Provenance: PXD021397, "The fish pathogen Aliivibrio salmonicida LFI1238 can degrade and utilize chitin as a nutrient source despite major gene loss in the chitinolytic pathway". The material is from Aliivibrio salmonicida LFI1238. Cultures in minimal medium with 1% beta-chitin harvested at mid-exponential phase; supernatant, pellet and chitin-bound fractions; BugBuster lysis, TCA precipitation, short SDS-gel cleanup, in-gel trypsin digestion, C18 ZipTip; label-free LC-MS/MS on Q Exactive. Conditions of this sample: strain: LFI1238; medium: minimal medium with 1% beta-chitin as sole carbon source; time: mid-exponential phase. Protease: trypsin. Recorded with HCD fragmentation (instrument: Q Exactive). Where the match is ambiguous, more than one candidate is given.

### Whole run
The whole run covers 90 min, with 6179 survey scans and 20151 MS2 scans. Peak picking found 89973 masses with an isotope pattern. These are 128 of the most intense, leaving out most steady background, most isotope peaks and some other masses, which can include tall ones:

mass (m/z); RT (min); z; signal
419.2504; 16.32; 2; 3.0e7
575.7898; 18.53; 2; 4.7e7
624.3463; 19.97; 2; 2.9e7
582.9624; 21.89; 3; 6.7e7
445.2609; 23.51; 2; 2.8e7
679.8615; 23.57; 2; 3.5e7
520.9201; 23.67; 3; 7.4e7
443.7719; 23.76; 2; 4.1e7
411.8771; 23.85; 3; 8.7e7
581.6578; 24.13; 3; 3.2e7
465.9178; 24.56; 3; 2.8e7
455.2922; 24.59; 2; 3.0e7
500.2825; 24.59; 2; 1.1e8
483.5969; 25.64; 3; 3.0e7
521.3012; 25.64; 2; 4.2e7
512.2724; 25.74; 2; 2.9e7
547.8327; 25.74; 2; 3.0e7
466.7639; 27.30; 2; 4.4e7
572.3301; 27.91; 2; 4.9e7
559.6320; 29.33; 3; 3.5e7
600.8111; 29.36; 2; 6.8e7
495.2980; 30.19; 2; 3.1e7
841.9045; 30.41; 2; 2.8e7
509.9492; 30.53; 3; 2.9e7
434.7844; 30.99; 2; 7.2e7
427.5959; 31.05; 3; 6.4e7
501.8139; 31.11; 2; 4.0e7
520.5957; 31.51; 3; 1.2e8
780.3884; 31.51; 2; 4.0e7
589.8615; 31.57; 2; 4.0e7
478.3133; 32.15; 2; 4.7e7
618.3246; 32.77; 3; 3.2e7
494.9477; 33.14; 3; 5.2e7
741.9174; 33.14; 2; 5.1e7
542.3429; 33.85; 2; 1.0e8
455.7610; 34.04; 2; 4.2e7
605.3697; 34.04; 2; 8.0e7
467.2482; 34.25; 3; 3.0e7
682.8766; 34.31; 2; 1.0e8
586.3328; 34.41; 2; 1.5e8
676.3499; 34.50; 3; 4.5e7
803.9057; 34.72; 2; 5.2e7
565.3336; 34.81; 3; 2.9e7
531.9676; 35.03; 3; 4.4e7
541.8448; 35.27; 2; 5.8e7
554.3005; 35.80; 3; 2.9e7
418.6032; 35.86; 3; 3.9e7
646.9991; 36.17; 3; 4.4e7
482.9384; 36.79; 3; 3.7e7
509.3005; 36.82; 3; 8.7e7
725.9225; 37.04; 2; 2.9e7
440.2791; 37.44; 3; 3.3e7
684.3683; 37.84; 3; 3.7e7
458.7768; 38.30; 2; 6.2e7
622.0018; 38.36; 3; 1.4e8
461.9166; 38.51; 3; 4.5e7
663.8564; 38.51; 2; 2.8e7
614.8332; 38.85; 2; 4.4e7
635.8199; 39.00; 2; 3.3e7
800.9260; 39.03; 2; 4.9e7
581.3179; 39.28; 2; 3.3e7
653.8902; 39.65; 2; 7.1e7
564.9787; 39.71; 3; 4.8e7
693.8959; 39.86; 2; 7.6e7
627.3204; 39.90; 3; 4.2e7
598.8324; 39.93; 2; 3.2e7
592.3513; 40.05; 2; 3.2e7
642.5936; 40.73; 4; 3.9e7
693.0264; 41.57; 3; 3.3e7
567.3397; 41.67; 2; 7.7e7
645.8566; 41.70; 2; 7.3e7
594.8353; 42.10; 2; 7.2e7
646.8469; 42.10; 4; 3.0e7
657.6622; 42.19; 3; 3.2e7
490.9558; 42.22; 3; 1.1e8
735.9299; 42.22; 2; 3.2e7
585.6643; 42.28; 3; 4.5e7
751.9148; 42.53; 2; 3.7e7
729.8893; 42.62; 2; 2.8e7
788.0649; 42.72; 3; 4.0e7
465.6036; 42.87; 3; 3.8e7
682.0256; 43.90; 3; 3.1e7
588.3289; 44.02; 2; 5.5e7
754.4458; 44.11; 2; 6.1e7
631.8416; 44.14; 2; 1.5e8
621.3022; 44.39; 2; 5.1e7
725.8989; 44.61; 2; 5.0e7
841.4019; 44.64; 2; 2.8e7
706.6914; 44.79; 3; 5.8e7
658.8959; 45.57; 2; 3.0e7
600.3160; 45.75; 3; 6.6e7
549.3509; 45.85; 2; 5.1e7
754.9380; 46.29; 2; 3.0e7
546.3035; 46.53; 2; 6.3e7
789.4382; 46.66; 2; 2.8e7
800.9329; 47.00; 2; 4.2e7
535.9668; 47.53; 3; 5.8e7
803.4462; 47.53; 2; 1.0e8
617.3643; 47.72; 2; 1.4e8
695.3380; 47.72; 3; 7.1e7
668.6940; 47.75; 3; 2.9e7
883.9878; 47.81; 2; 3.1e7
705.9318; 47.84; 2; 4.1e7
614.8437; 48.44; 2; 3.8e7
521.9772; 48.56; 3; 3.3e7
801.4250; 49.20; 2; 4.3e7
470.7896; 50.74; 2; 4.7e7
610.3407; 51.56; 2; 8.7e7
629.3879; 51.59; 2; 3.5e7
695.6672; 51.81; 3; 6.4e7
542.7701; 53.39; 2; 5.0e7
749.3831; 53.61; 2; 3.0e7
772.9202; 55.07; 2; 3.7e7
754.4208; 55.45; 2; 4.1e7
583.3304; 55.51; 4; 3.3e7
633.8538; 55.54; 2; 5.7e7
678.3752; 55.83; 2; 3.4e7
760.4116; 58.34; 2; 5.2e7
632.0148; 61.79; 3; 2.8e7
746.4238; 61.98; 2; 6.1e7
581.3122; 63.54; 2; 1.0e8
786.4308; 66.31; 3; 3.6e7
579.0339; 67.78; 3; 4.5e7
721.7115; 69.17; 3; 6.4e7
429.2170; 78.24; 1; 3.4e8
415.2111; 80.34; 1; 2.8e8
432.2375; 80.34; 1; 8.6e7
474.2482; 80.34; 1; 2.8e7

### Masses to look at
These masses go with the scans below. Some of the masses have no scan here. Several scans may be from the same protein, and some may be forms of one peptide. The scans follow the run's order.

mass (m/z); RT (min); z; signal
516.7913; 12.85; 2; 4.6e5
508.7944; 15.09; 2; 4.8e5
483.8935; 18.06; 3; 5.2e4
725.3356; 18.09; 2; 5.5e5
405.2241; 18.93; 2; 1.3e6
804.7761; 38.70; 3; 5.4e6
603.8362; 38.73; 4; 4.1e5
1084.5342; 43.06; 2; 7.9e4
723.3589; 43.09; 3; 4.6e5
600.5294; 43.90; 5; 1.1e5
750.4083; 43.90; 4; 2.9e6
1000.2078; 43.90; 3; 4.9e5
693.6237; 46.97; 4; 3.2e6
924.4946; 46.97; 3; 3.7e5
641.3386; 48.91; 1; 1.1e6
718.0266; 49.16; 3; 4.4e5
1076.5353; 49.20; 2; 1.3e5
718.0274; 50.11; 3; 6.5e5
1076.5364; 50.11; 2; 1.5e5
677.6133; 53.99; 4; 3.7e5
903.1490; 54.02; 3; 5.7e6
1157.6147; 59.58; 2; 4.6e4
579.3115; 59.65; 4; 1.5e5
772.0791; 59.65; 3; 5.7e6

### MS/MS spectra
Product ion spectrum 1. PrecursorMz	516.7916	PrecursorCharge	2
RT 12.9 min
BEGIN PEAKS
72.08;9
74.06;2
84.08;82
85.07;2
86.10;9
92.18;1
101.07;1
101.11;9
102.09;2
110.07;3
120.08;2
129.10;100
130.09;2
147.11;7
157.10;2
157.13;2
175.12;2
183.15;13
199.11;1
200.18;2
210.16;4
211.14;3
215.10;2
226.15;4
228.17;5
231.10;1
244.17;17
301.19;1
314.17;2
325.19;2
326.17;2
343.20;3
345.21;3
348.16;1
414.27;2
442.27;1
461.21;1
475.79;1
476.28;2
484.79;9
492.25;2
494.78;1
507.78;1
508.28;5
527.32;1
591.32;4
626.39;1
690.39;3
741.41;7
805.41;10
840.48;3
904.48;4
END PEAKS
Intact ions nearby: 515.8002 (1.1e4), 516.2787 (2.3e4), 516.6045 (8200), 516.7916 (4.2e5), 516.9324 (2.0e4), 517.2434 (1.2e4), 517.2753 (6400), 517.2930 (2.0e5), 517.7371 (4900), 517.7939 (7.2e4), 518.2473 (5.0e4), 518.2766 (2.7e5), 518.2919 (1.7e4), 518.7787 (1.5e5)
Ion assignments: 72.08 -> immonium V; 74.06 -> immonium T; 84.08 -> immonium K-NH3; 101.11 -> a1; 129.10 -> y1-H2O; 130.09 -> y1-NH3; 147.11 -> y1; 200.18 -> a2; 210.16 -> b2-H2O; 211.14 -> b2-NH3; 226.15 -> y2-H2O; 228.17 -> b2; 244.17 -> y2; 314.17 -> internal VDV; 325.19 -> b3-H2O; 326.17 -> b3-NH3; 343.20 -> b3; 345.21 -> y3; 348.16 -> internal VM(ox)T; 414.27 -> a4; 442.27 -> b4; 461.21 -> internal DVVM(ox); 484.79 -> prec-CH4SO^2+; 492.25 -> y4; 507.78 -> prec-H2O^2+; 508.28 -> prec-NH3^2+; 527.32 -> y5-CH4SO; 591.32 -> y5; 626.39 -> y6-CH4SO; 690.39 -> y6; 741.41 -> y7-CH4SO; 805.41 -> y7; 840.48 -> y8-CH4SO; 904.48 -> y8
Possible identities:
#1 KVDVVM(ox)TPK | almost certain
From: Inosine-5'-monophosphate dehydrogenase (guaB, B6EGZ5)

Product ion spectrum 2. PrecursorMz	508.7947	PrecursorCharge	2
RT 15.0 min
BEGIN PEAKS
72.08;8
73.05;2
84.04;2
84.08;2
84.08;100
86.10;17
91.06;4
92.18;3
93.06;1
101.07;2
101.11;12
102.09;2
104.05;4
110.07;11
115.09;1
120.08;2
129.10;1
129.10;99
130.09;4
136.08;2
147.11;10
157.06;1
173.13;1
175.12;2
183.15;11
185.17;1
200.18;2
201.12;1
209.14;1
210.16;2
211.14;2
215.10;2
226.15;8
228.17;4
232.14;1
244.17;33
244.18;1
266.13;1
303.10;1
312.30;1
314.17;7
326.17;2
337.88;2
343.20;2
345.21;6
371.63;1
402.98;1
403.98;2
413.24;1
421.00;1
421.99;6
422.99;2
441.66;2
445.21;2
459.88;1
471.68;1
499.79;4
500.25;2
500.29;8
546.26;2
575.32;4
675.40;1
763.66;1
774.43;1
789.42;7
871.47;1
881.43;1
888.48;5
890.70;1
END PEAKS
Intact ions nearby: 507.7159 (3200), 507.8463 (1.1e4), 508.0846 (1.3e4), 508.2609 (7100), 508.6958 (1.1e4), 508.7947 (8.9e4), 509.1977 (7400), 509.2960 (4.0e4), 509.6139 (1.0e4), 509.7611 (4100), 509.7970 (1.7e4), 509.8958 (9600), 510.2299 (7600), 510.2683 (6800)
Against scan 1, this peptide measures about 15.99 Da lighter. Shared peaks include that scan's b2, b3, y1, y2 and y3. Moved by the same mass: that scan's y5 to 575.32, y7 to 789.42, y8 to 888.48.
Ion assignments: 72.08 -> immonium V; 84.08 -> immonium K-NH3; 101.11 -> a1; 104.05 -> immonium M; 129.10 -> y1-H2O; 130.09 -> y1-NH3; 147.11 -> y1; 200.18 -> a2; 210.16 -> b2-H2O; 211.14 -> b2-NH3; 226.15 -> y2-H2O; 228.17 -> b2; 244.17 -> y2; 314.17 -> internal VDV; 326.17 -> b3-NH3; 343.20 -> b3; 345.21 -> y3; 413.24 -> internal VDVV; 445.21 -> internal DVVM; 499.79 -> prec-H2O^2+; 500.29 -> prec-NH3^2+; 575.32 -> y5; 789.42 -> y7; 888.48 -> y8
Possible identities:
#1 KVDVVMTPK | almost certain
From: Inosine-5'-monophosphate dehydrogenase (guaB, B6EGZ5)

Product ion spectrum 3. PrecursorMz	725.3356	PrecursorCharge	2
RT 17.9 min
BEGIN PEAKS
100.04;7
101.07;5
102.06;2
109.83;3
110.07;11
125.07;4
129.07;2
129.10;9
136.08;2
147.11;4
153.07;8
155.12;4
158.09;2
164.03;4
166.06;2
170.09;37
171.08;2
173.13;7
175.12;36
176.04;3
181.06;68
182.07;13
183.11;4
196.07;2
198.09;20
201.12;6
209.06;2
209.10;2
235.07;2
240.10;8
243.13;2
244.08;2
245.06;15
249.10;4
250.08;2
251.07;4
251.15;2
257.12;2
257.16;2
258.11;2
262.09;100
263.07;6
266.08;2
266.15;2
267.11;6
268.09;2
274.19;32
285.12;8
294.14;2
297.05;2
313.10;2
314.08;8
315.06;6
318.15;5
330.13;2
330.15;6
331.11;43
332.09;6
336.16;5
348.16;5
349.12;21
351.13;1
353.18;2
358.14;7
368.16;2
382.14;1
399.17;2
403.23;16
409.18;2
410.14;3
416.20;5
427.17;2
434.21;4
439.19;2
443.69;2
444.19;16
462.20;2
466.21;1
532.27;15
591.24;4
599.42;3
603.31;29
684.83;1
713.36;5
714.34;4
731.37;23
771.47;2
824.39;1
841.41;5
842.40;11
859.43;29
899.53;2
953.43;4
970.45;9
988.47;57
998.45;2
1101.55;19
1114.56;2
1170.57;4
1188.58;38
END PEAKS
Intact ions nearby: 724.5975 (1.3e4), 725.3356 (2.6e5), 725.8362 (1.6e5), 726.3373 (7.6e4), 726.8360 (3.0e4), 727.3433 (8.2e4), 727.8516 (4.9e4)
Ion assignments: 101.07 -> immonium Q; 102.06 -> immonium E; 158.09 -> y1-NH3; 173.13 -> internal SI-CO; 175.12 -> y1; 183.11 -> internal SI-H2O; 198.09 -> b2-CH4SO; 201.12 -> internal SI; 235.07 -> internal M(ox)S; 240.10 -> internal EQ-H2O; 243.13 -> internal IE; 244.08 -> b2-H2O; 245.06 -> b2-NH3; 257.12 -> internal QQ; 257.16 -> y2-NH3; 258.11 -> internal EQ; 262.09 -> b2; 274.19 -> y2; 285.12 -> b3-CH4SO; 330.13 -> internal AEE; 330.15 -> internal M(ox)SI-H2O; 331.11 -> b3-H2O; 332.09 -> b3-NH3; 348.16 -> internal M(ox)SI; 349.12 -> b3; 403.23 -> y3; 434.21 -> a4; 444.19 -> b4-H2O; 462.20 -> b4; 532.27 -> y4; 591.24 -> b5; 603.31 -> y5; 713.36 -> y6-H2O; 714.34 -> y6-NH3; 731.37 -> y6; 841.41 -> y7-H2O; 842.40 -> y7-NH3; 859.43 -> y7; 970.45 -> y8-H2O; 988.47 -> y8; 1101.55 -> y9; 1170.57 -> y10-H2O; 1188.58 -> y10
Possible identities:
#1 NM(ox)SIEQQAEEVR | almost certain
From: Inosine-5'-monophosphate dehydrogenase (guaB, B6EGZ5)

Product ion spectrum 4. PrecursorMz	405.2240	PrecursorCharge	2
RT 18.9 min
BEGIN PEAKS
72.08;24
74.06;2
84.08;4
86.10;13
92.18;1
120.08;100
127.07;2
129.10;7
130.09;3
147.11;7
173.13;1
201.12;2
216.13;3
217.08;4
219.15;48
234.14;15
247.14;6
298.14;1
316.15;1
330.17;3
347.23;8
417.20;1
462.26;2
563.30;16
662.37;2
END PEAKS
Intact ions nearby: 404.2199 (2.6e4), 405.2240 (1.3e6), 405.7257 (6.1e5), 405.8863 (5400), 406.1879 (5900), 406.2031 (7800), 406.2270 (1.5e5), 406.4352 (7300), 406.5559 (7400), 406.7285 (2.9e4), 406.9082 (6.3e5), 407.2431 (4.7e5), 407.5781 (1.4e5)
Ion assignments: 72.08 -> immonium V; 74.06 -> immonium T; 84.08 -> immonium K-NH3; 86.10 -> immonium L/I; 120.08 -> immonium F; 129.10 -> y1-H2O; 130.09 -> y1-NH3; 147.11 -> y1; 173.13 -> internal VT-CO; 201.12 -> internal VT; 216.13 -> y2-H2O; 217.08 -> internal TD; 219.15 -> a2; 234.14 -> y2; 247.14 -> b2; 298.14 -> internal VTD-H2O; 316.15 -> internal VTD; 330.17 -> internal TDL; 347.23 -> y3; 417.20 -> internal TDLS; 462.26 -> y4; 563.30 -> y5; 662.37 -> y6
Possible identities:
#1 FVTDLSK | almost certain
From: Inosine-5'-monophosphate dehydrogenase (guaB, B6EGZ5)

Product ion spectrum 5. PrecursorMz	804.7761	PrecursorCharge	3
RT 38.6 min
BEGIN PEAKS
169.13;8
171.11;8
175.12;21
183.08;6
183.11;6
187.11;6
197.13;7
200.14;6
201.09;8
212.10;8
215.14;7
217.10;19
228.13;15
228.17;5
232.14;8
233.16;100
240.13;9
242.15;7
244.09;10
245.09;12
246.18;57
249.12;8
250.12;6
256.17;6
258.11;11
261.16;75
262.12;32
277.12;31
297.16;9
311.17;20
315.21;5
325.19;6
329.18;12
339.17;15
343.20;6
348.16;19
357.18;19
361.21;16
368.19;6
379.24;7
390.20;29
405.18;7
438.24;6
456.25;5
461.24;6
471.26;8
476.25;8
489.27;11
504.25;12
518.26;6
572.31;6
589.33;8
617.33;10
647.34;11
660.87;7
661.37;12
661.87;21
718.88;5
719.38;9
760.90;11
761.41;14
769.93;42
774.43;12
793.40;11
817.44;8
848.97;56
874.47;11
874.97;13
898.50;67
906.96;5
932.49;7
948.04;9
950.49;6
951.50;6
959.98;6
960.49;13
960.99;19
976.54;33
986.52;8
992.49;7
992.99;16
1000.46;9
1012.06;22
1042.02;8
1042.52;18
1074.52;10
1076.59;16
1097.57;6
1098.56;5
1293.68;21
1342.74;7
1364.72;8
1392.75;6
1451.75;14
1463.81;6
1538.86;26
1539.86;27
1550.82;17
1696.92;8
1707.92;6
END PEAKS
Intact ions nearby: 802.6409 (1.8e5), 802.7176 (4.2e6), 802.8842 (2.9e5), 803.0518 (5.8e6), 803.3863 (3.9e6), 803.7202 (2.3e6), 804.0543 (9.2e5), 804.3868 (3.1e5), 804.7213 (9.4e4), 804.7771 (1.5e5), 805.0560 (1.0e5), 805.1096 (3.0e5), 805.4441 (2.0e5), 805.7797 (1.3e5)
Ion assignments: 169.13 -> internal PV-CO; 183.08 -> internal EA-H2O; 187.11 -> internal VS; 197.13 -> internal PV; 201.09 -> internal EA; 215.14 -> internal TI; 228.13 -> internal AGV; 228.17 -> y2-H2O; 233.16 -> a2; 242.15 -> internal IQ; 244.09 -> internal QD; 246.18 -> y2; 249.12 -> internal FE-CO; 256.17 -> internal GVV; 258.11 -> internal EAG; 261.16 -> b2; 277.12 -> internal FE; 343.20 -> y3-H2O; 348.16 -> internal FEA; 357.18 -> internal IQD; 361.21 -> y3; 390.20 -> b3; 405.18 -> internal FEAG; 456.25 -> internal IQDV; 461.24 -> b4; 471.26 -> y4-H2O; 489.27 -> y4; 518.26 -> b5; 589.33 -> a6; 617.33 -> b6; 769.93 -> y14^2+; 774.43 -> y7; 848.97 -> y16^2+; 874.47 -> b9; 898.50 -> y17^2+; 948.04 -> y18^2+; 976.54 -> y19^2+; 986.52 -> y9; 1012.06 -> y20^2+; 1076.59 -> y21^2+; 1342.74 -> y12; 1538.86 -> y14; 1539.86 -> y14 isotope; 1696.92 -> y16
Possible identities:
#1 IFEAGVVSAPVTVRPDATIQDVK | almost certain
From: Inosine-5'-monophosphate dehydrogenase (guaB, B6EGZ5)

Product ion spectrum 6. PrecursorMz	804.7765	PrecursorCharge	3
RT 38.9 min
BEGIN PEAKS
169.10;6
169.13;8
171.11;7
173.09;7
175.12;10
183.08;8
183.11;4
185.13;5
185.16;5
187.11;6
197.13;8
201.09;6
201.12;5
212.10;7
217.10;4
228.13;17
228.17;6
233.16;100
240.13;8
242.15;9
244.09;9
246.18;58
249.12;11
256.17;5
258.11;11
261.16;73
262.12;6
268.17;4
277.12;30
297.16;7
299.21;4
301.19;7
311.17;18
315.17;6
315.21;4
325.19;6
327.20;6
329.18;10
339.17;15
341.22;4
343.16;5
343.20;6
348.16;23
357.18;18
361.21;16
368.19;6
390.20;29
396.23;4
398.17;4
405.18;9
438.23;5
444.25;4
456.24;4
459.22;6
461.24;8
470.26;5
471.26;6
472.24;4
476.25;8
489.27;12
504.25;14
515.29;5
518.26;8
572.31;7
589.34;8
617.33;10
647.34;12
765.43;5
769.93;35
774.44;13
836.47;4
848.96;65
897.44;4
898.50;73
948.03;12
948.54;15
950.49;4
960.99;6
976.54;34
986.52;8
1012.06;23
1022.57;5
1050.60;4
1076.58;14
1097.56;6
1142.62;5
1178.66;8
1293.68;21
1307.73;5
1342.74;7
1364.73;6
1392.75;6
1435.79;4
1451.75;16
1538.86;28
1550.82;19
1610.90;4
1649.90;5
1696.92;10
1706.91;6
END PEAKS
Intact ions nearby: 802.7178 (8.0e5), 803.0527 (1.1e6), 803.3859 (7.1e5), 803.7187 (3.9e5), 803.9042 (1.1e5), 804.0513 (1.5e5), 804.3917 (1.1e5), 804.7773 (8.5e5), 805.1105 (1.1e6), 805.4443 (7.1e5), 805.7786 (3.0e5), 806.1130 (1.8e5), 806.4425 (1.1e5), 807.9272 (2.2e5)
Same precursor as scan 5 and at about the same time. Shared peaks include that scan's y14^2+, y16, y16^2+, y17^2+, y18^2+, y19^2+, y20^2+ and y21^2+.
Ion assignments: 169.10 -> internal AP; 169.13 -> internal PV-CO; 173.09 -> internal AT; 183.08 -> internal EA-H2O; 183.11 -> internal VT-H2O; 187.11 -> internal VS; 197.13 -> internal PV; 201.09 -> internal EA; 201.12 -> internal VT; 228.13 -> internal AGV; 228.17 -> y2-H2O; 233.16 -> a2; 242.15 -> internal IQ; 244.09 -> internal QD; 246.18 -> y2; 249.12 -> internal FE-CO; 256.17 -> internal GVV; 258.11 -> internal EAG; 261.16 -> b2; 268.17 -> internal APV; 277.12 -> internal FE; 327.20 -> internal AGVV; 343.16 -> internal QDV; 343.20 -> y3-H2O; 348.16 -> internal FEA; 357.18 -> internal IQD; 361.21 -> y3; 390.20 -> b3; 405.18 -> internal FEAG; 456.24 -> internal IQDV; 461.24 -> b4; 471.26 -> y4-H2O; 472.24 -> y4-NH3; 489.27 -> y4; 518.26 -> b5; 589.34 -> a6; 617.33 -> b6; 769.93 -> y14^2+; 774.44 -> y7; 848.96 -> y16^2+; 898.50 -> y17^2+; 948.03 -> y18^2+; 948.54 -> y18^2+ isotope; 976.54 -> y19^2+; 986.52 -> y9; 1012.06 -> y20^2+; 1076.58 -> y21^2+; 1142.62 -> y10; 1342.74 -> y12; 1538.86 -> y14; 1696.92 -> y16
Possible identities:
#1 IFEAGVVSAPVTVRPDATIQDVK | almost certain
From: Inosine-5'-monophosphate dehydrogenase (guaB, B6EGZ5)

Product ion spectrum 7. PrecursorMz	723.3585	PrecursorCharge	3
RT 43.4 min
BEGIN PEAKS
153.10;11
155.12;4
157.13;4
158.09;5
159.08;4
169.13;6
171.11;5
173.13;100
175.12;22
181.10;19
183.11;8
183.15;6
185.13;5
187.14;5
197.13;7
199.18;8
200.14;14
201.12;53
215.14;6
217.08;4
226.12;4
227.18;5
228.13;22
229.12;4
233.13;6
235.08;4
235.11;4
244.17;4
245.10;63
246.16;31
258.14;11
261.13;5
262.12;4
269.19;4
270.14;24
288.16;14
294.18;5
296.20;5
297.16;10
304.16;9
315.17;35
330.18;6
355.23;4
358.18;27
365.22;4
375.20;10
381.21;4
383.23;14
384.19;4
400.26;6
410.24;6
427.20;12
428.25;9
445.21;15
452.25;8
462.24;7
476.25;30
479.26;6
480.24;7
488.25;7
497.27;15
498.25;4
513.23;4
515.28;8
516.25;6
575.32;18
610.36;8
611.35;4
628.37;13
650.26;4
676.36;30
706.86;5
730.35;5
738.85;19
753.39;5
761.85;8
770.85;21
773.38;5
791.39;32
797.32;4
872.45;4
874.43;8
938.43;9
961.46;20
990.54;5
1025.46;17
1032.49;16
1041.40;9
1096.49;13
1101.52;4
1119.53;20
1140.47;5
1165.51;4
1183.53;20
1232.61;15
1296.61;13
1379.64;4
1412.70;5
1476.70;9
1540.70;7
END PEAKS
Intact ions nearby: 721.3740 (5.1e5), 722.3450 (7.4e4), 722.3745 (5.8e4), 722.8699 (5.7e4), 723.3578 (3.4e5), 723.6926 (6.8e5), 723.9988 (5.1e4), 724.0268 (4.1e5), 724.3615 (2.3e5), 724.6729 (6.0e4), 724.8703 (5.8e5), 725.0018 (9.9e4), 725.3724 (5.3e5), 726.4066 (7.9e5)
Ion assignments: 158.09 -> y1-NH3; 159.08 -> internal SA; 173.13 -> a2; 175.12 -> y1; 183.11 -> b2-H2O; 200.14 -> internal LN-CO; 201.12 -> b2; 217.08 -> internal DT; 228.13 -> internal LN; 233.13 -> internal M(ox)I-CO; 235.08 -> internal SM(ox); 245.10 -> internal PM(ox); 246.16 -> y2; 261.13 -> internal M(ox)I; 270.14 -> b3-H2O; 288.16 -> b3; 297.16 -> internal SLN-H2O; 315.17 -> internal SLN; 358.18 -> internal IPM(ox); 375.20 -> y3; 383.23 -> b4-H2O; 428.25 -> internal ISLN; 445.21 -> internal PM(ox)IS; 476.25 -> y4; 497.27 -> b5-H2O; 498.25 -> b5-NH3; 513.23 -> y9^2+; 515.28 -> b5; 516.25 -> internal PM(ox)ISA; 575.32 -> y5; 610.36 -> b6-H2O; 628.37 -> b6; 676.36 -> y6; 738.85 -> y14-CH4SO^2+; 761.85 -> y14-H2O^2+; 770.85 -> y14^2+; 773.38 -> y7-H2O; 791.39 -> y7; 872.45 -> b8; 874.43 -> y8-CH4SO; 938.43 -> y8; 961.46 -> y9-CH4SO; 1025.46 -> y9; 1032.49 -> y19-NH3^2+; 1096.49 -> y10; 1119.53 -> y11-CH4SO; 1165.51 -> y11-H2O; 1183.53 -> y11; 1232.61 -> y12-CH4SO; 1296.61 -> y12; 1379.64 -> y13-CH4SO; 1476.70 -> y14-CH4SO; 1540.70 -> y14
Possible identities:
#1 SISLNIPM(ox)ISASM(ox)DTVTEAR | almost certain
From: Inosine-5'-monophosphate dehydrogenase (guaB, B6EGZ5)

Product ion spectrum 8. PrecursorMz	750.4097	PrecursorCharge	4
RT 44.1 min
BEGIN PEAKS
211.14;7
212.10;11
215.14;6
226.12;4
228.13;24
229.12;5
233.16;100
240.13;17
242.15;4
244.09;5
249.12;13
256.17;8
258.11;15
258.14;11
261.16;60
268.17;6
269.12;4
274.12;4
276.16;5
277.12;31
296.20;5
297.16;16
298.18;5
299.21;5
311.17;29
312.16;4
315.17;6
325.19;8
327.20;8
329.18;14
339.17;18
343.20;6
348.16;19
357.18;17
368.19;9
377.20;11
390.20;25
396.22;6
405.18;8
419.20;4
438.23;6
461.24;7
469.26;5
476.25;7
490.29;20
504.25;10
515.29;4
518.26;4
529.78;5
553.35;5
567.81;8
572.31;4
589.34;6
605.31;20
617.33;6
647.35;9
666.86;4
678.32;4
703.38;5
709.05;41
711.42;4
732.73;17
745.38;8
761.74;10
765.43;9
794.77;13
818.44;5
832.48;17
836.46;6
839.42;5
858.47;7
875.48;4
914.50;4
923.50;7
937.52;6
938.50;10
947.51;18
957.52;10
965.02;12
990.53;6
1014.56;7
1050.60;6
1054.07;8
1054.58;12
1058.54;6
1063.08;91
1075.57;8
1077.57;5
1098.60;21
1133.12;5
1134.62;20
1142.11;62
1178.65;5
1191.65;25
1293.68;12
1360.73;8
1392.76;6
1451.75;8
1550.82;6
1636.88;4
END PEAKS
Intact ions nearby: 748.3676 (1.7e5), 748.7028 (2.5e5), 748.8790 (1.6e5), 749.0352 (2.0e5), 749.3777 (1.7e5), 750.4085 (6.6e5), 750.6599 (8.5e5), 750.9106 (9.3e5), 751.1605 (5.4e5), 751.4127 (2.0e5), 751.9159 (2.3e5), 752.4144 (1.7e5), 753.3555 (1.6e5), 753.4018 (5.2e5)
Relative to scan 6, the neutral mass is about 586.30 Da heavier. Shared peaks include scan 6's b2, b3, b4, b5 and b6. Moved by the same mass, divided by the ion's charge: that scan's y2 to 832.48 (y7 here), y3 to 947.51 (y8 here), y4 to 1075.57 (y9 here), y7 to 1360.73 (y12 here), y14^2+ to 1063.08 (y19^2+ here).
Ion assignments: 215.14 -> internal TI; 228.13 -> internal AGV; 229.12 -> internal DL; 233.16 -> a2; 242.15 -> internal IQ; 244.09 -> internal QD; 249.12 -> internal FE-CO; 256.17 -> internal GVV; 258.11 -> internal EAG; 258.14 -> y2-H2O; 261.16 -> b2; 268.17 -> internal APV; 276.16 -> y2; 277.12 -> internal FE; 298.18 -> internal PVT; 325.19 -> internal TIQ-H2O; 327.20 -> internal AGVV; 343.20 -> internal TIQ; 348.16 -> internal FEA; 357.18 -> internal IQD; 377.20 -> y3; 390.20 -> b3; 405.18 -> internal FEAG; 461.24 -> b4; 490.29 -> y4; 518.26 -> b5; 529.78 -> y9-NH3^2+; 553.35 -> internal PVTVR; 589.34 -> a6; 605.31 -> y5; 617.33 -> b6; 709.05 -> y19^3+; 732.73 -> y20^3+; 761.74 -> y21^3+; 794.77 -> y22^3+; 832.48 -> y7; 914.50 -> y16^2+; 947.51 -> y8; 965.02 -> y17^2+; 1014.56 -> y18^2+; 1054.07 -> y19-H2O^2+; 1054.58 -> y19-H2O^2+ isotope; 1058.54 -> y9-NH3; 1063.08 -> y19^2+; 1075.57 -> y9; 1098.60 -> y20^2+; 1133.12 -> y21-H2O^2+; 1142.11 -> y21^2+; 1191.65 -> y22^2+; 1360.73 -> y12
Possible identities:
#1 IFEAGVVSAPVTVRPDATIQDVKDLTEK | almost certain
From: Inosine-5'-monophosphate dehydrogenase (guaB, B6EGZ5)

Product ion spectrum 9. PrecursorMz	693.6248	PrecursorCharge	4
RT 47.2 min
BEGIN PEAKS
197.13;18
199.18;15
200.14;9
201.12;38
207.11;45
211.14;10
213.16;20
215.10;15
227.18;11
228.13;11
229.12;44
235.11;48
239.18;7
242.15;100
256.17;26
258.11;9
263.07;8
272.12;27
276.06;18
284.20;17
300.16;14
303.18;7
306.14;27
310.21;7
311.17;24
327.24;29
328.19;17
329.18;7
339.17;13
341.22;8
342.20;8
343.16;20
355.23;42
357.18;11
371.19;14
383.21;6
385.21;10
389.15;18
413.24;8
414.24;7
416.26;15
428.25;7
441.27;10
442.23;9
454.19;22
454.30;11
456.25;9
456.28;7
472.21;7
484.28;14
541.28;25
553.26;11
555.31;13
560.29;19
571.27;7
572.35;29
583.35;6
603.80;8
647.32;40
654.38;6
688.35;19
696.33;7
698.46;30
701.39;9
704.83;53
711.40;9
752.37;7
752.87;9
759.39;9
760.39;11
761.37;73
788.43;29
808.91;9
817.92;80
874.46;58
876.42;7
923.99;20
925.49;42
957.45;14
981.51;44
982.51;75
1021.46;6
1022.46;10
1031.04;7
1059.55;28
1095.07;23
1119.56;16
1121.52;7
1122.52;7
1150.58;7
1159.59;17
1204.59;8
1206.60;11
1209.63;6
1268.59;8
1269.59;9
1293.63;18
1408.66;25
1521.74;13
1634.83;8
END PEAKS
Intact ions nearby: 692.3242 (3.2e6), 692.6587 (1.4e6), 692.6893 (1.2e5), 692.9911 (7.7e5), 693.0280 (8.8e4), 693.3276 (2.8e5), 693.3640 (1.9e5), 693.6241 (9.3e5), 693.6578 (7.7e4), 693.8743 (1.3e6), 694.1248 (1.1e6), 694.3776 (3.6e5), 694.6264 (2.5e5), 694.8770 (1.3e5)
Ion assignments: 199.18 -> internal LL-CO; 201.12 -> internal VE-CO; 213.16 -> internal LV; 215.10 -> internal VD; 227.18 -> internal LL; 228.13 -> internal AGV; 229.12 -> internal VE; 242.15 -> b3; 256.17 -> internal AAL; 258.11 -> internal EAG; 272.12 -> internal GVD; 284.20 -> internal ALV; 300.16 -> internal VEA; 303.18 -> y2; 327.24 -> a4; 328.19 -> internal DVL; 341.22 -> internal VLQ; 342.20 -> internal LVE; 343.16 -> internal AGVD; 355.23 -> b4; 357.18 -> internal VEAG; 371.19 -> internal GVDV; 413.24 -> internal ALVE; 416.26 -> y3; 441.27 -> internal DVLL; 454.30 -> b5; 560.29 -> y10^2+; 572.35 -> y5; 583.35 -> b6; 603.80 -> y11^2+; 647.32 -> y12^2+; 654.38 -> b7; 701.39 -> y6; 704.83 -> y13^2+; 711.40 -> b8; 752.37 -> y14-H2O^2+; 752.87 -> y14-NH3^2+; 761.37 -> y14^2+; 788.43 -> y7; 808.91 -> y15-H2O^2+; 817.92 -> y15^2+; 874.46 -> y16^2+; 923.99 -> b19^2+; 925.49 -> b10; 981.51 -> y18^2+; 982.51 -> y9; 1031.04 -> y19^2+; 1059.55 -> y20^2+; 1095.07 -> y21^2+; 1119.56 -> y10; 1150.58 -> y22-H2O^2+; 1159.59 -> y22^2+; 1206.60 -> y11; 1293.63 -> y12; 1408.66 -> y13; 1521.74 -> y14; 1634.83 -> y15
Possible identities:
#1 VAALVEAGVDVLLIDSSHGHSEGVLQR | almost certain
From: Inosine-5'-monophosphate dehydrogenase (guaB, B6EGZ5)

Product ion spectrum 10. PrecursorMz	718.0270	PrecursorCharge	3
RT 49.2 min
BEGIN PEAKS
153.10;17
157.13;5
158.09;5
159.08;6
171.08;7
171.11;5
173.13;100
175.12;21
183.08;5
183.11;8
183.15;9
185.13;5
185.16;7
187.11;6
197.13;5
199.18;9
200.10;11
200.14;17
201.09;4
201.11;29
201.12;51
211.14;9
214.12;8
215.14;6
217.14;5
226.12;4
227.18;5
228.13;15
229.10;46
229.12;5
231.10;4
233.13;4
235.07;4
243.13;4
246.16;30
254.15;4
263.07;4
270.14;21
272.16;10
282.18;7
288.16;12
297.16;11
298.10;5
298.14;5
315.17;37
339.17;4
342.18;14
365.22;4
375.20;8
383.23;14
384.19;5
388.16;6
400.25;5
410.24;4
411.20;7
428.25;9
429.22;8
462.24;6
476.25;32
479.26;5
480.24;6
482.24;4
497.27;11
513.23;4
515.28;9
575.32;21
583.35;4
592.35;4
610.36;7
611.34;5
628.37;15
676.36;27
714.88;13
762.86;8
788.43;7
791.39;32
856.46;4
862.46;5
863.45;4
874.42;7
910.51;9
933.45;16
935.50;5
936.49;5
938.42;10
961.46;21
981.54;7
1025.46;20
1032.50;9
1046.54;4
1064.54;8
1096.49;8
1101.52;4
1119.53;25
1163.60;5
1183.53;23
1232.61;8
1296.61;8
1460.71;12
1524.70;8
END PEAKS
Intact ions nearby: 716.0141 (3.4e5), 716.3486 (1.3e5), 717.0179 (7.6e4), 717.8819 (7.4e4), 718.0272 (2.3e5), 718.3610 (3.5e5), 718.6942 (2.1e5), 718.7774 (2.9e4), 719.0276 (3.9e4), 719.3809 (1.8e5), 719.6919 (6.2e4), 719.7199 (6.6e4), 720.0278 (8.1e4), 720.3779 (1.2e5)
Compared with scan 7, the neutral mass is about 15.99 Da lighter. Shared peaks include scan 7's y6, y7, y8, y9, y9^2+, y10, y11 and y12. Shifted by that mass, divided by the ion's charge: scan 7's b8 to 856.46, y14 to 1524.70, y14^2+ to 762.86.
Ion assignments: 158.09 -> y1-NH3; 159.08 -> internal SA; 173.13 -> a2; 175.12 -> y1; 183.08 -> internal EA-H2O; 183.11 -> b2-H2O; 183.15 -> internal IP-CO; 200.14 -> internal LN-CO; 201.09 -> internal EA; 201.11 -> internal PM-CO; 201.12 -> b2; 211.14 -> internal IP; 228.13 -> internal LN; 229.10 -> internal PM; 231.10 -> internal TE; 235.07 -> internal SM(ox); 246.16 -> y2; 254.15 -> internal ISA-H2O; 263.07 -> internal M(ox)D; 270.14 -> b3-H2O; 272.16 -> internal ISA; 288.16 -> b3; 297.16 -> internal SLN-H2O; 315.17 -> internal SLN; 342.18 -> internal IPM; 375.20 -> y3; 383.23 -> b4-H2O; 428.25 -> internal ISLN; 429.22 -> internal PMIS; 476.25 -> y4; 497.27 -> b5-H2O; 513.23 -> y9^2+; 515.28 -> b5; 575.32 -> y5; 610.36 -> b6-H2O; 611.34 -> b6-NH3; 628.37 -> b6; 676.36 -> y6; 762.86 -> y14^2+; 791.39 -> y7; 856.46 -> b8; 874.42 -> y8-CH4SO; 938.42 -> y8; 961.46 -> y9-CH4SO; 1025.46 -> y9; 1032.50 -> y10-CH4SO; 1096.49 -> y10; 1119.53 -> y11-CH4SO; 1183.53 -> y11; 1232.61 -> y12-CH4SO; 1296.61 -> y12; 1460.71 -> y14-CH4SO; 1524.70 -> y14
Possible identities:
#1 SISLNIPMISASM(ox)DTVTEAR | almost certain
From: Inosine-5'-monophosphate dehydrogenase (guaB, B6EGZ5)

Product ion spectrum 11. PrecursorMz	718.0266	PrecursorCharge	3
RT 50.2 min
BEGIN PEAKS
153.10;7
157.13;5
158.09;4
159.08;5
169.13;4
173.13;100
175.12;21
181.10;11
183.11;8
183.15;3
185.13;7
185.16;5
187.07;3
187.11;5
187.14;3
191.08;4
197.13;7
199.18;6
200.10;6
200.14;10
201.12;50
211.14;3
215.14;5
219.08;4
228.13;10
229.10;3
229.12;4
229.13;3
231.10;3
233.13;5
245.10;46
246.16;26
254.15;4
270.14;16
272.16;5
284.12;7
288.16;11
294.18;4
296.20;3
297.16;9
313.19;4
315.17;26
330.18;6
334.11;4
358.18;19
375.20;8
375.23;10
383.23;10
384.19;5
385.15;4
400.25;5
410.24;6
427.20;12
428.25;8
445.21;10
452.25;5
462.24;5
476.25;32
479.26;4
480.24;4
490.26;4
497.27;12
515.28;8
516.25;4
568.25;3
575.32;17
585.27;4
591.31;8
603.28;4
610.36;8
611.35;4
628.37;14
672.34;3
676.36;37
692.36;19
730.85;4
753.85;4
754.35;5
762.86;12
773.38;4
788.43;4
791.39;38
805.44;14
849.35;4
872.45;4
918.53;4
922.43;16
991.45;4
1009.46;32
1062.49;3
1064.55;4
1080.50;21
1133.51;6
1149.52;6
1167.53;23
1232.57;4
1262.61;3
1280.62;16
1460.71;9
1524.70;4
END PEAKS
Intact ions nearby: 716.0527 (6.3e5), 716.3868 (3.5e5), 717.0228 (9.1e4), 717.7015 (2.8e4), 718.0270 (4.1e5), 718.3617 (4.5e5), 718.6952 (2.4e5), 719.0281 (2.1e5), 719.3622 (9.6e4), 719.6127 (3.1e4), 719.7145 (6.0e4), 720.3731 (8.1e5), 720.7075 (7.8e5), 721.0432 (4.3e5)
The same precursor as scan 10. A modification may sit on another residue here, which would move the fragments between the two sites. Shared peaks include scan 10's y2, y3, y4, y5, y6, y7, y14 and y14^2+.
Ion assignments: 158.09 -> y1-NH3; 159.08 -> internal SA; 173.13 -> a2; 175.12 -> y1; 183.11 -> b2-H2O; 183.15 -> internal IP-CO; 191.08 -> internal SM-CO; 200.14 -> internal LN-CO; 201.12 -> b2; 211.14 -> internal IP; 219.08 -> internal SM; 228.13 -> internal LN; 229.13 -> y2-NH3; 231.10 -> internal TE; 245.10 -> internal PM(ox); 246.16 -> y2; 254.15 -> internal ISA-H2O; 270.14 -> b3-H2O; 272.16 -> internal ISA; 288.16 -> b3; 297.16 -> internal SLN-H2O; 315.17 -> internal SLN; 334.11 -> internal SMD; 358.18 -> internal IPM(ox); 375.20 -> y3; 383.23 -> b4-H2O; 428.25 -> internal ISLN; 445.21 -> internal PM(ox)IS; 476.25 -> y4; 497.27 -> b5-H2O; 515.28 -> b5; 516.25 -> internal PM(ox)ISA; 575.32 -> y5; 603.28 -> internal PM(ox)ISAS; 610.36 -> b6-H2O; 628.37 -> b6; 676.36 -> y6; 730.85 -> y14-CH4SO^2+; 753.85 -> y14-H2O^2+; 754.35 -> y14-NH3^2+; 762.86 -> y14^2+; 773.38 -> y7-H2O; 791.39 -> y7; 872.45 -> b8; 922.43 -> y8; 991.45 -> y9-H2O; 1009.46 -> y9; 1062.49 -> y10-H2O; 1080.50 -> y10; 1149.52 -> y11-H2O; 1167.53 -> y11; 1262.61 -> y12-H2O; 1280.62 -> y12; 1460.71 -> y14-CH4SO; 1524.70 -> y14
Possible identities:
#1 SISLNIPM(ox)ISASMDTVTEAR | almost certain
From: Inosine-5'-monophosphate dehydrogenase (guaB, B6EGZ5)

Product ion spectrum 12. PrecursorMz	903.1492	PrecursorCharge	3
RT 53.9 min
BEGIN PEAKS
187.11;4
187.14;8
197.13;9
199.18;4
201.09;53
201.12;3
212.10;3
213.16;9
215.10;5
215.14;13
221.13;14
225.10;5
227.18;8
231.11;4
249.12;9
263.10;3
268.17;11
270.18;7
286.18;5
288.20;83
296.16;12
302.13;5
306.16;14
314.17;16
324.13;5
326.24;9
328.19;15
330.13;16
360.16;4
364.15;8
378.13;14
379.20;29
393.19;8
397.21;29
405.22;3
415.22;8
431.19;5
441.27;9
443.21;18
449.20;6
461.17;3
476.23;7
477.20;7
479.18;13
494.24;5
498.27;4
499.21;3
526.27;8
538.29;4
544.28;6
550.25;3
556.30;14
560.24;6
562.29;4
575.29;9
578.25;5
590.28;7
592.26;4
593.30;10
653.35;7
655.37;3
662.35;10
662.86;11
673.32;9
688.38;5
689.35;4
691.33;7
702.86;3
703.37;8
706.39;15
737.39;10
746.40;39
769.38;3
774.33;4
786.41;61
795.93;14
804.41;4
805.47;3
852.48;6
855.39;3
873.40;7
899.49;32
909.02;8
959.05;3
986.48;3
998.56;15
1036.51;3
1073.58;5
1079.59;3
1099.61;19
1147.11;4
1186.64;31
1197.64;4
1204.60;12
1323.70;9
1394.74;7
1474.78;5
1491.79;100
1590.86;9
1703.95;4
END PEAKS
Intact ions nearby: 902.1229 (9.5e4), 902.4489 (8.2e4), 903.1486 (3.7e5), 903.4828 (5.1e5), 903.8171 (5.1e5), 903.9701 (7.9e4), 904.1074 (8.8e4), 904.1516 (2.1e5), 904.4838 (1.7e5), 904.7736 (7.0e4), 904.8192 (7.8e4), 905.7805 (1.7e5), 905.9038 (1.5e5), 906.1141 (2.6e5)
Ion assignments: 187.11 -> internal DV-CO; 187.14 -> internal LT-CO; 197.13 -> internal VP; 199.18 -> internal LL-CO; 201.09 -> b2; 201.12 -> internal TV; 212.10 -> internal PN; 213.16 -> internal VL; 215.10 -> internal DV; 215.14 -> internal LT; 221.13 -> internal TF-CO; 225.10 -> internal HS; 227.18 -> internal LL; 231.11 -> internal TF-H2O; 249.12 -> internal TF; 263.10 -> internal FD; 268.17 -> internal VPA; 286.18 -> a3; 288.20 -> y2; 296.16 -> b3-H2O; 306.16 -> internal PAH; 314.17 -> b3; 326.24 -> internal VLL; 328.19 -> internal DVL; 330.13 -> internal DDV; 364.15 -> internal TFD; 378.13 -> internal FDD; 393.19 -> internal PAHS; 397.21 -> b4-H2O; 405.22 -> internal VPAH; 415.22 -> b4; 441.27 -> internal DVLL; 443.21 -> internal DDVL; 477.20 -> internal FDDV; 479.18 -> internal TFDD; 494.24 -> internal PAHST; 499.21 -> internal PNTAD; 544.28 -> b5-H2O; 562.29 -> b5; 593.30 -> internal PAHSTV; 653.35 -> y12-H2O^2+; 662.35 -> y12^2+; 662.86 -> y12^2+ isotope; 689.35 -> y6; 737.39 -> y14-H2O^2+; 746.40 -> y14^2+; 769.38 -> y7-NH3; 774.33 -> b7-H2O; 786.41 -> y7; 795.93 -> y15^2+; 852.48 -> y16^2+; 873.40 -> b8-H2O; 899.49 -> y8; 909.02 -> y17^2+; 986.48 -> b9-H2O; 998.56 -> y9; 1073.58 -> y20^2+; 1099.61 -> y10; 1147.11 -> y21^2+; 1186.64 -> y11; 1197.64 -> y22^2+; 1323.70 -> y12; 1394.74 -> y13; 1491.79 -> y14; 1590.86 -> y15; 1703.95 -> y16
Possible identities:
#1 EALTFDDVLLVPAHSTVLPNTADIR | almost certain
From: Inosine-5'-monophosphate dehydrogenase (guaB, B6EGZ5)

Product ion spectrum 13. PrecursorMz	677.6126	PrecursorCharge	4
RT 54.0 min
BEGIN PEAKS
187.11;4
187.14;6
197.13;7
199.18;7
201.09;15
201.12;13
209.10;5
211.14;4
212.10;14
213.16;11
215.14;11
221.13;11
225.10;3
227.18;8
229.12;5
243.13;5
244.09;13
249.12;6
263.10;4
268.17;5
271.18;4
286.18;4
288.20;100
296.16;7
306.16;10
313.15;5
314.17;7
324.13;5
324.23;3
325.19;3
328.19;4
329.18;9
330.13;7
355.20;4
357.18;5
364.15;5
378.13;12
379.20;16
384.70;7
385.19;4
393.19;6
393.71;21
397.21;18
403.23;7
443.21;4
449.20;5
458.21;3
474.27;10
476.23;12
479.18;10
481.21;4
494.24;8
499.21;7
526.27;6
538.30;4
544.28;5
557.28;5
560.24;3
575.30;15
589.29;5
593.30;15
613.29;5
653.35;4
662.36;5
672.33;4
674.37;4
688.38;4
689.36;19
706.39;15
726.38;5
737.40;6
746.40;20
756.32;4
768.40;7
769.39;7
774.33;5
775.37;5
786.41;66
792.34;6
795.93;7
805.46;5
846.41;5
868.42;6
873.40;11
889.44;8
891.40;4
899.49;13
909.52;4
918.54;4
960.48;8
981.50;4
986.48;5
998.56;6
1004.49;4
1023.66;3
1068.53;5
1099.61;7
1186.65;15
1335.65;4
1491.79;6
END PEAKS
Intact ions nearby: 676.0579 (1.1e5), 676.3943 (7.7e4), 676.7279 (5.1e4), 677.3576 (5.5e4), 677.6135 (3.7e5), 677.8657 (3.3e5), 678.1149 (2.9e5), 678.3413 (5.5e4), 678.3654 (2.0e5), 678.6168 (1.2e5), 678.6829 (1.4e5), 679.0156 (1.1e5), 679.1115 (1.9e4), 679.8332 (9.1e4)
Same neutral mass as scan 12, at another charge and at about the same time. Recurring here: that scan's y8, y9, y10, y11, y12^2+, y14, y14^2+ and y15^2+.
Ion assignments: 187.14 -> internal LT-CO; 197.13 -> internal VP; 199.18 -> internal LL-CO; 201.09 -> b2; 201.12 -> internal TV; 209.10 -> internal AH; 211.14 -> internal LP; 212.10 -> internal PN; 213.16 -> internal VL; 215.14 -> internal LT; 221.13 -> internal TF-CO; 225.10 -> internal HS; 227.18 -> internal LL; 229.12 -> internal DI; 249.12 -> internal TF; 263.10 -> internal FD; 268.17 -> internal VPA; 271.18 -> y2-NH3; 286.18 -> a3; 288.20 -> y2; 296.16 -> b3-H2O; 306.16 -> internal PAH; 313.15 -> internal PNT; 314.17 -> b3; 325.19 -> internal LPN; 328.19 -> internal DVL; 330.13 -> internal DDV; 364.15 -> internal TFD; 378.13 -> internal FDD; 384.70 -> y7-H2O^2+; 385.19 -> y7-NH3^2+; 393.19 -> internal PAHS; 393.71 -> y7^2+; 397.21 -> b4-H2O; 403.23 -> y3; 443.21 -> internal DDVL; 474.27 -> y4; 479.18 -> internal TFDD; 494.24 -> internal PAHST; 499.21 -> internal PNTAD; 544.28 -> b5-H2O; 593.30 -> internal PAHSTV; 653.35 -> y12-H2O^2+; 662.36 -> y12^2+; 672.33 -> y6-NH3; 689.36 -> y6; 737.40 -> y14-H2O^2+; 746.40 -> y14^2+; 768.40 -> y7-H2O; 769.39 -> y7-NH3; 774.33 -> b7-H2O; 786.41 -> y7; 792.34 -> b7; 795.93 -> y15^2+; 873.40 -> b8-H2O; 891.40 -> b8; 899.49 -> y8; 986.48 -> b9-H2O; 998.56 -> y9; 1004.49 -> b9; 1099.61 -> y10; 1186.65 -> y11; 1491.79 -> y14
Possible identities:
#1 EALTFDDVLLVPAHSTVLPNTADIR | almost certain
From: Inosine-5'-monophosphate dehydrogenase (guaB, B6EGZ5)

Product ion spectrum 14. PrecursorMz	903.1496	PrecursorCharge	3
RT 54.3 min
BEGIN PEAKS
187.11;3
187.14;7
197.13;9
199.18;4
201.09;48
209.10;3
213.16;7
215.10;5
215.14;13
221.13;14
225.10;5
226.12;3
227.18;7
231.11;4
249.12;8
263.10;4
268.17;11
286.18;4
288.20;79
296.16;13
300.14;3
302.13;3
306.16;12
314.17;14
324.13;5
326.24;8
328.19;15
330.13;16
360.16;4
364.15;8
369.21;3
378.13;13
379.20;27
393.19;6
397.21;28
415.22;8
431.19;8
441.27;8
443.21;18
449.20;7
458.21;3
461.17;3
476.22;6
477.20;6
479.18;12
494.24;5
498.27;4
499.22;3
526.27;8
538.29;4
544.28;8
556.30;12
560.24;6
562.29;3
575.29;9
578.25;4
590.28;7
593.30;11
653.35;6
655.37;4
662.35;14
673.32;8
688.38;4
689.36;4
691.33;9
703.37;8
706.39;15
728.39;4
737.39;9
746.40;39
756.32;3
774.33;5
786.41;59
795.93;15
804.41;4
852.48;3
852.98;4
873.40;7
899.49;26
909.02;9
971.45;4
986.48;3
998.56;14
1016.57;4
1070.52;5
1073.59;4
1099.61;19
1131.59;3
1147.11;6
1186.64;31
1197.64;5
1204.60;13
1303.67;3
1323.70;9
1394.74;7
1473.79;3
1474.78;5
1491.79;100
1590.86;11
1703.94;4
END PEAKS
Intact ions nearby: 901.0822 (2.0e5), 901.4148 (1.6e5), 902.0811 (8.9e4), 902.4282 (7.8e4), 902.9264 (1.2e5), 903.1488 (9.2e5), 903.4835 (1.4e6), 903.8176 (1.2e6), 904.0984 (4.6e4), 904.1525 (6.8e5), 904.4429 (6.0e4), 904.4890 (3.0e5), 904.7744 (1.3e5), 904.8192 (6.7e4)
Same precursor as scan 12 and at about the same time. Recurring here: that scan's y15, y15^2+, y16, y16^2+, y17^2+, y20^2+, y21^2+ and y22^2+.
Ion assignments: 187.11 -> internal DV-CO; 187.14 -> internal LT-CO; 197.13 -> internal VP; 199.18 -> internal LL-CO; 201.09 -> b2; 209.10 -> internal AH; 213.16 -> internal VL; 215.10 -> internal DV; 215.14 -> internal LT; 221.13 -> internal TF-CO; 225.10 -> internal HS; 227.18 -> internal LL; 231.11 -> internal TF-H2O; 249.12 -> internal TF; 263.10 -> internal FD; 268.17 -> internal VPA; 286.18 -> a3; 288.20 -> y2; 296.16 -> b3-H2O; 306.16 -> internal PAH; 314.17 -> b3; 326.24 -> internal VLL; 328.19 -> internal DVL; 330.13 -> internal DDV; 364.15 -> internal TFD; 378.13 -> internal FDD; 393.19 -> internal PAHS; 397.21 -> b4-H2O; 415.22 -> b4; 441.27 -> internal DVLL; 443.21 -> internal DDVL; 477.20 -> internal FDDV; 479.18 -> internal TFDD; 494.24 -> internal PAHST; 499.22 -> internal PNTAD; 544.28 -> b5-H2O; 562.29 -> b5; 593.30 -> internal PAHSTV; 653.35 -> y12-H2O^2+; 662.35 -> y12^2+; 689.36 -> y6; 737.39 -> y14-H2O^2+; 746.40 -> y14^2+; 774.33 -> b7-H2O; 786.41 -> y7; 795.93 -> y15^2+; 852.48 -> y16^2+; 852.98 -> y16^2+ isotope; 873.40 -> b8-H2O; 899.49 -> y8; 909.02 -> y17^2+; 986.48 -> b9-H2O; 998.56 -> y9; 1073.59 -> y20^2+; 1099.61 -> y10; 1147.11 -> y21^2+; 1186.64 -> y11; 1197.64 -> y22^2+; 1323.70 -> y12; 1394.74 -> y13; 1473.79 -> y14-H2O; 1474.78 -> y14-NH3; 1491.79 -> y14; 1590.86 -> y15; 1703.94 -> y16
Possible identities:
#1 EALTFDDVLLVPAHSTVLPNTADIR | almost certain
From: Inosine-5'-monophosphate dehydrogenase (guaB, B6EGZ5)

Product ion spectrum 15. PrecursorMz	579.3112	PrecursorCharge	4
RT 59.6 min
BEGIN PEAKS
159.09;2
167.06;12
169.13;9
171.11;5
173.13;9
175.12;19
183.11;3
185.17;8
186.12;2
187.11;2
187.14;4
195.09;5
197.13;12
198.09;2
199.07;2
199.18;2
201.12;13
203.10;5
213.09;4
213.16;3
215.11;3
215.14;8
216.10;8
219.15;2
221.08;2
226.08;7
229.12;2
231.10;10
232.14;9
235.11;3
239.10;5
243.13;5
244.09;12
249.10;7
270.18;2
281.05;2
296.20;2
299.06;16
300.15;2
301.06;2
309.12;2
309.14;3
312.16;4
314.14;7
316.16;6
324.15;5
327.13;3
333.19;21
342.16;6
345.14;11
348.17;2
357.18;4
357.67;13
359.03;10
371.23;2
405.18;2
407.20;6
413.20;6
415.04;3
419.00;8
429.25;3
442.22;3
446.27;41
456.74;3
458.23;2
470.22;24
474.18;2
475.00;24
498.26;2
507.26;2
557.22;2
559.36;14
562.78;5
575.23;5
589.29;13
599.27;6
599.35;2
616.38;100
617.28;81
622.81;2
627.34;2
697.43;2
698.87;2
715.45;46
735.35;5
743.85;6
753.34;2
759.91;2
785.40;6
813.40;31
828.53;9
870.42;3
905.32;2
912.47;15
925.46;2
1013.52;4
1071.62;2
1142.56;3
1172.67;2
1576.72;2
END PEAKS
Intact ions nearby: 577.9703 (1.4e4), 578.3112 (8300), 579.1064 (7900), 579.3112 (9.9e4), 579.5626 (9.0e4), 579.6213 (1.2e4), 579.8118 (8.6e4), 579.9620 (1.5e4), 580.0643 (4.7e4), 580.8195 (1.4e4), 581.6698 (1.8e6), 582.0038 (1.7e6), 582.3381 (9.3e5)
Ion assignments: 169.13 -> internal PV-CO; 171.11 -> internal GI; 173.13 -> internal VT-CO; 175.12 -> y1; 183.11 -> internal VT-H2O; 185.17 -> internal LV-CO; 187.14 -> internal IT-CO; 195.09 -> b2; 197.13 -> internal PV; 198.09 -> internal TN-H2O; 201.12 -> internal VT; 203.10 -> internal TE-CO; 213.09 -> internal TE-H2O; 213.16 -> internal LV; 215.11 -> y2-NH3; 215.14 -> internal IT; 216.10 -> internal TN; 226.08 -> internal NE-H2O; 231.10 -> internal TE; 232.14 -> y2; 243.13 -> internal EL; 244.09 -> internal NE; 270.18 -> internal LVG; 296.20 -> internal PVV; 309.14 -> b6^2+; 316.16 -> y3-NH3; 324.15 -> b3-H2O; 327.13 -> internal ETN-H2O; 333.19 -> y3; 342.16 -> b3; 345.14 -> internal ETN; 357.18 -> internal NEL; 357.67 -> b7^2+; 407.20 -> b8^2+; 413.20 -> b4; 429.25 -> y4-NH3; 442.22 -> a5; 446.27 -> y4; 456.74 -> b9^2+; 458.23 -> internal TNEL; 470.22 -> b5; 474.18 -> internal ETNE; 498.26 -> b10-H2O^2+; 507.26 -> b10^2+; 559.36 -> y5; 562.78 -> b11-H2O^2+; 589.29 -> a6; 599.27 -> b6-H2O; 599.35 -> y6-NH3; 616.38 -> y6; 617.28 -> b6; 627.34 -> internal PVVTET; 697.43 -> y7-H2O; 715.45 -> y7; 743.85 -> b14^2+; 785.40 -> a8; 813.40 -> b8; 828.53 -> y8; 912.47 -> b9; 1013.52 -> b10; 1071.62 -> y10; 1142.56 -> b11; 1172.67 -> y11
Possible identities:
#1 HGFAGFPVVTETNELVGIITGR | almost certain
From: Inosine-5'-monophosphate dehydrogenase (guaB, B6EGZ5)

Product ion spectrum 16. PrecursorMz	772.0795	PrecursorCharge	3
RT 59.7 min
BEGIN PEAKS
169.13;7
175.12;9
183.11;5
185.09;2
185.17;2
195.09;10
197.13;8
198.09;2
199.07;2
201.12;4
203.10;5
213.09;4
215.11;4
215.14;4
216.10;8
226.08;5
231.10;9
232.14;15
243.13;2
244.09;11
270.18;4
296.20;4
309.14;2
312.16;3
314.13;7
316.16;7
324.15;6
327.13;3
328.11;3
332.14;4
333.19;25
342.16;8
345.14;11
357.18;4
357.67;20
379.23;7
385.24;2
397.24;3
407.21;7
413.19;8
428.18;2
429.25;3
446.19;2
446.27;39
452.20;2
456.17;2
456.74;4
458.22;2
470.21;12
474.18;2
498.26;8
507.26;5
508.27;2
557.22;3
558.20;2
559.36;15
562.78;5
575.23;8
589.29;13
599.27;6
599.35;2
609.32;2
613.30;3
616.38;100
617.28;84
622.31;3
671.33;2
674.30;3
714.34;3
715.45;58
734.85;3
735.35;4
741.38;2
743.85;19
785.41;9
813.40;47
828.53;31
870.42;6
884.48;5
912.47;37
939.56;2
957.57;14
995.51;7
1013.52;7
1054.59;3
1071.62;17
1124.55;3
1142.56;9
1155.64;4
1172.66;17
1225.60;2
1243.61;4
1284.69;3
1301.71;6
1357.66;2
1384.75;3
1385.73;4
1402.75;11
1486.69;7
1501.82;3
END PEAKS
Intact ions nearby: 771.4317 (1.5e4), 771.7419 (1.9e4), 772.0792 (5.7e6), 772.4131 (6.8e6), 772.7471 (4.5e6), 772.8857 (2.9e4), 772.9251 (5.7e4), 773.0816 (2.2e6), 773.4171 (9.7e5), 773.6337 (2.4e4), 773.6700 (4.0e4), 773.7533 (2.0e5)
Same neutral mass as scan 15, in a different charge state and at about the same time. The peaks in common include that scan's y3, y4, y5, y6, y7, y8, y10 and y11.
Ion assignments: 169.13 -> internal PV-CO; 175.12 -> y1; 183.11 -> internal VT-H2O; 195.09 -> b2; 197.13 -> internal PV; 198.09 -> internal TN-H2O; 201.12 -> internal VT; 203.10 -> internal TE-CO; 213.09 -> internal TE-H2O; 215.11 -> y2-NH3; 215.14 -> internal IT; 216.10 -> internal TN; 226.08 -> internal NE-H2O; 231.10 -> internal TE; 232.14 -> y2; 243.13 -> internal EL; 244.09 -> internal NE; 270.18 -> internal LVG; 296.20 -> internal PVV; 309.14 -> b6^2+; 314.13 -> internal TET-H2O; 316.16 -> y3-NH3; 324.15 -> b3-H2O; 327.13 -> internal ETN-H2O; 332.14 -> internal TET; 333.19 -> y3; 342.16 -> b3; 345.14 -> internal ETN; 357.18 -> internal NEL; 357.67 -> b7^2+; 385.24 -> internal GIIT; 397.24 -> internal PVVT; 407.21 -> b8^2+; 413.19 -> b4; 429.25 -> y4-NH3; 446.19 -> internal TETN; 446.27 -> y4; 452.20 -> b5-H2O; 456.74 -> b9^2+; 458.22 -> internal TNEL; 470.21 -> b5; 474.18 -> internal ETNE; 498.26 -> b10-H2O^2+; 507.26 -> b10^2+; 559.36 -> y5; 562.78 -> b11-H2O^2+; 589.29 -> a6; 599.27 -> b6-H2O; 599.35 -> y6-NH3; 613.30 -> b12-H2O^2+; 616.38 -> y6; 617.28 -> b6; 622.31 -> b12^2+; 714.34 -> b7; 715.45 -> y7; 734.85 -> b14-H2O^2+; 735.35 -> b14-H2O^2+ isotope; 743.85 -> b14^2+; 785.41 -> a8; 813.40 -> b8; 828.53 -> y8; 884.48 -> a9; 912.47 -> b9; 939.56 -> y9-H2O; 957.57 -> y9; 995.51 -> b10-H2O; 1013.52 -> b10; 1054.59 -> y10-NH3; 1071.62 -> y10; 1124.55 -> b11-H2O; 1142.56 -> b11; 1155.64 -> y11-NH3; 1172.66 -> y11; 1225.60 -> b12-H2O; 1243.61 -> b12; 1284.69 -> y12-NH3; 1301.71 -> y12; 1357.66 -> b13; 1384.75 -> y13-H2O; 1385.73 -> y13-NH3; 1402.75 -> y13; 1486.69 -> b14; 1501.82 -> y14
Possible identities:
#1 HGFAGFPVVTETNELVGIITGR | almost certain
From: Inosine-5'-monophosphate dehydrogenase (guaB, B6EGZ5)

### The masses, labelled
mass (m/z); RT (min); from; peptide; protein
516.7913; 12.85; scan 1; KVDVVM(ox)TPK; guaB
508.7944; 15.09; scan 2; KVDVVMTPK; guaB
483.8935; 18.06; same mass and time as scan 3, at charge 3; NM(ox)SIEQQAEEVR; guaB
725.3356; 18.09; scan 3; NM(ox)SIEQQAEEVR; guaB
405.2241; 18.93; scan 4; FVTDLSK; guaB
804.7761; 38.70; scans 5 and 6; IFEAGVVSAPVTVRPDATIQDVK; guaB
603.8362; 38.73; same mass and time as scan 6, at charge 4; IFEAGVVSAPVTVRPDATIQDVK; guaB
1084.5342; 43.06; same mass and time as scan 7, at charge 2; SISLNIPM(ox)ISASM(ox)DTVTEAR; guaB
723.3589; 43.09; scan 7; SISLNIPM(ox)ISASM(ox)DTVTEAR; guaB
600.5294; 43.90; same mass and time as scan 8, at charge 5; IFEAGVVSAPVTVRPDATIQDVKDLTEK; guaB
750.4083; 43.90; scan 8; IFEAGVVSAPVTVRPDATIQDVKDLTEK; guaB
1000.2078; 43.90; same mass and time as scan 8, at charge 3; IFEAGVVSAPVTVRPDATIQDVKDLTEK; guaB
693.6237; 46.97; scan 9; VAALVEAGVDVLLIDSSHGHSEGVLQR; guaB
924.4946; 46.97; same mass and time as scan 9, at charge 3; VAALVEAGVDVLLIDSSHGHSEGVLQR; guaB
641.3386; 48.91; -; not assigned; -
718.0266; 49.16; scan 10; SISLNIPMISASM(ox)DTVTEAR; guaB
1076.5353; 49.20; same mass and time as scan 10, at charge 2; SISLNIPMISASM(ox)DTVTEAR; guaB
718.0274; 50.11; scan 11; SISLNIPM(ox)ISASMDTVTEAR; guaB
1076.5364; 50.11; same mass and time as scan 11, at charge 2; SISLNIPM(ox)ISASMDTVTEAR; guaB
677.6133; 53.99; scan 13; EALTFDDVLLVPAHSTVLPNTADIR; guaB
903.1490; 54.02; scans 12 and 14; EALTFDDVLLVPAHSTVLPNTADIR; guaB
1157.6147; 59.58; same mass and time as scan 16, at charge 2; HGFAGFPVVTETNELVGIITGR; guaB
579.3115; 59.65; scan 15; HGFAGFPVVTETNELVGIITGR; guaB
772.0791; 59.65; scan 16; HGFAGFPVVTETNELVGIITGR; guaB

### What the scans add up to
- Scans 1, 2, 3, 4, 5, 6, 7, 8, 9, 10, 11, 12, 13, 14, 15 and 16: 9 peptides of Inosine-5'-monophosphate dehydrogenase (guaB, B6EGZ5). These scans cover residues 7-31, 37-56, 73-84, 88-137, 141-156 and 234-260 of its 487 residues.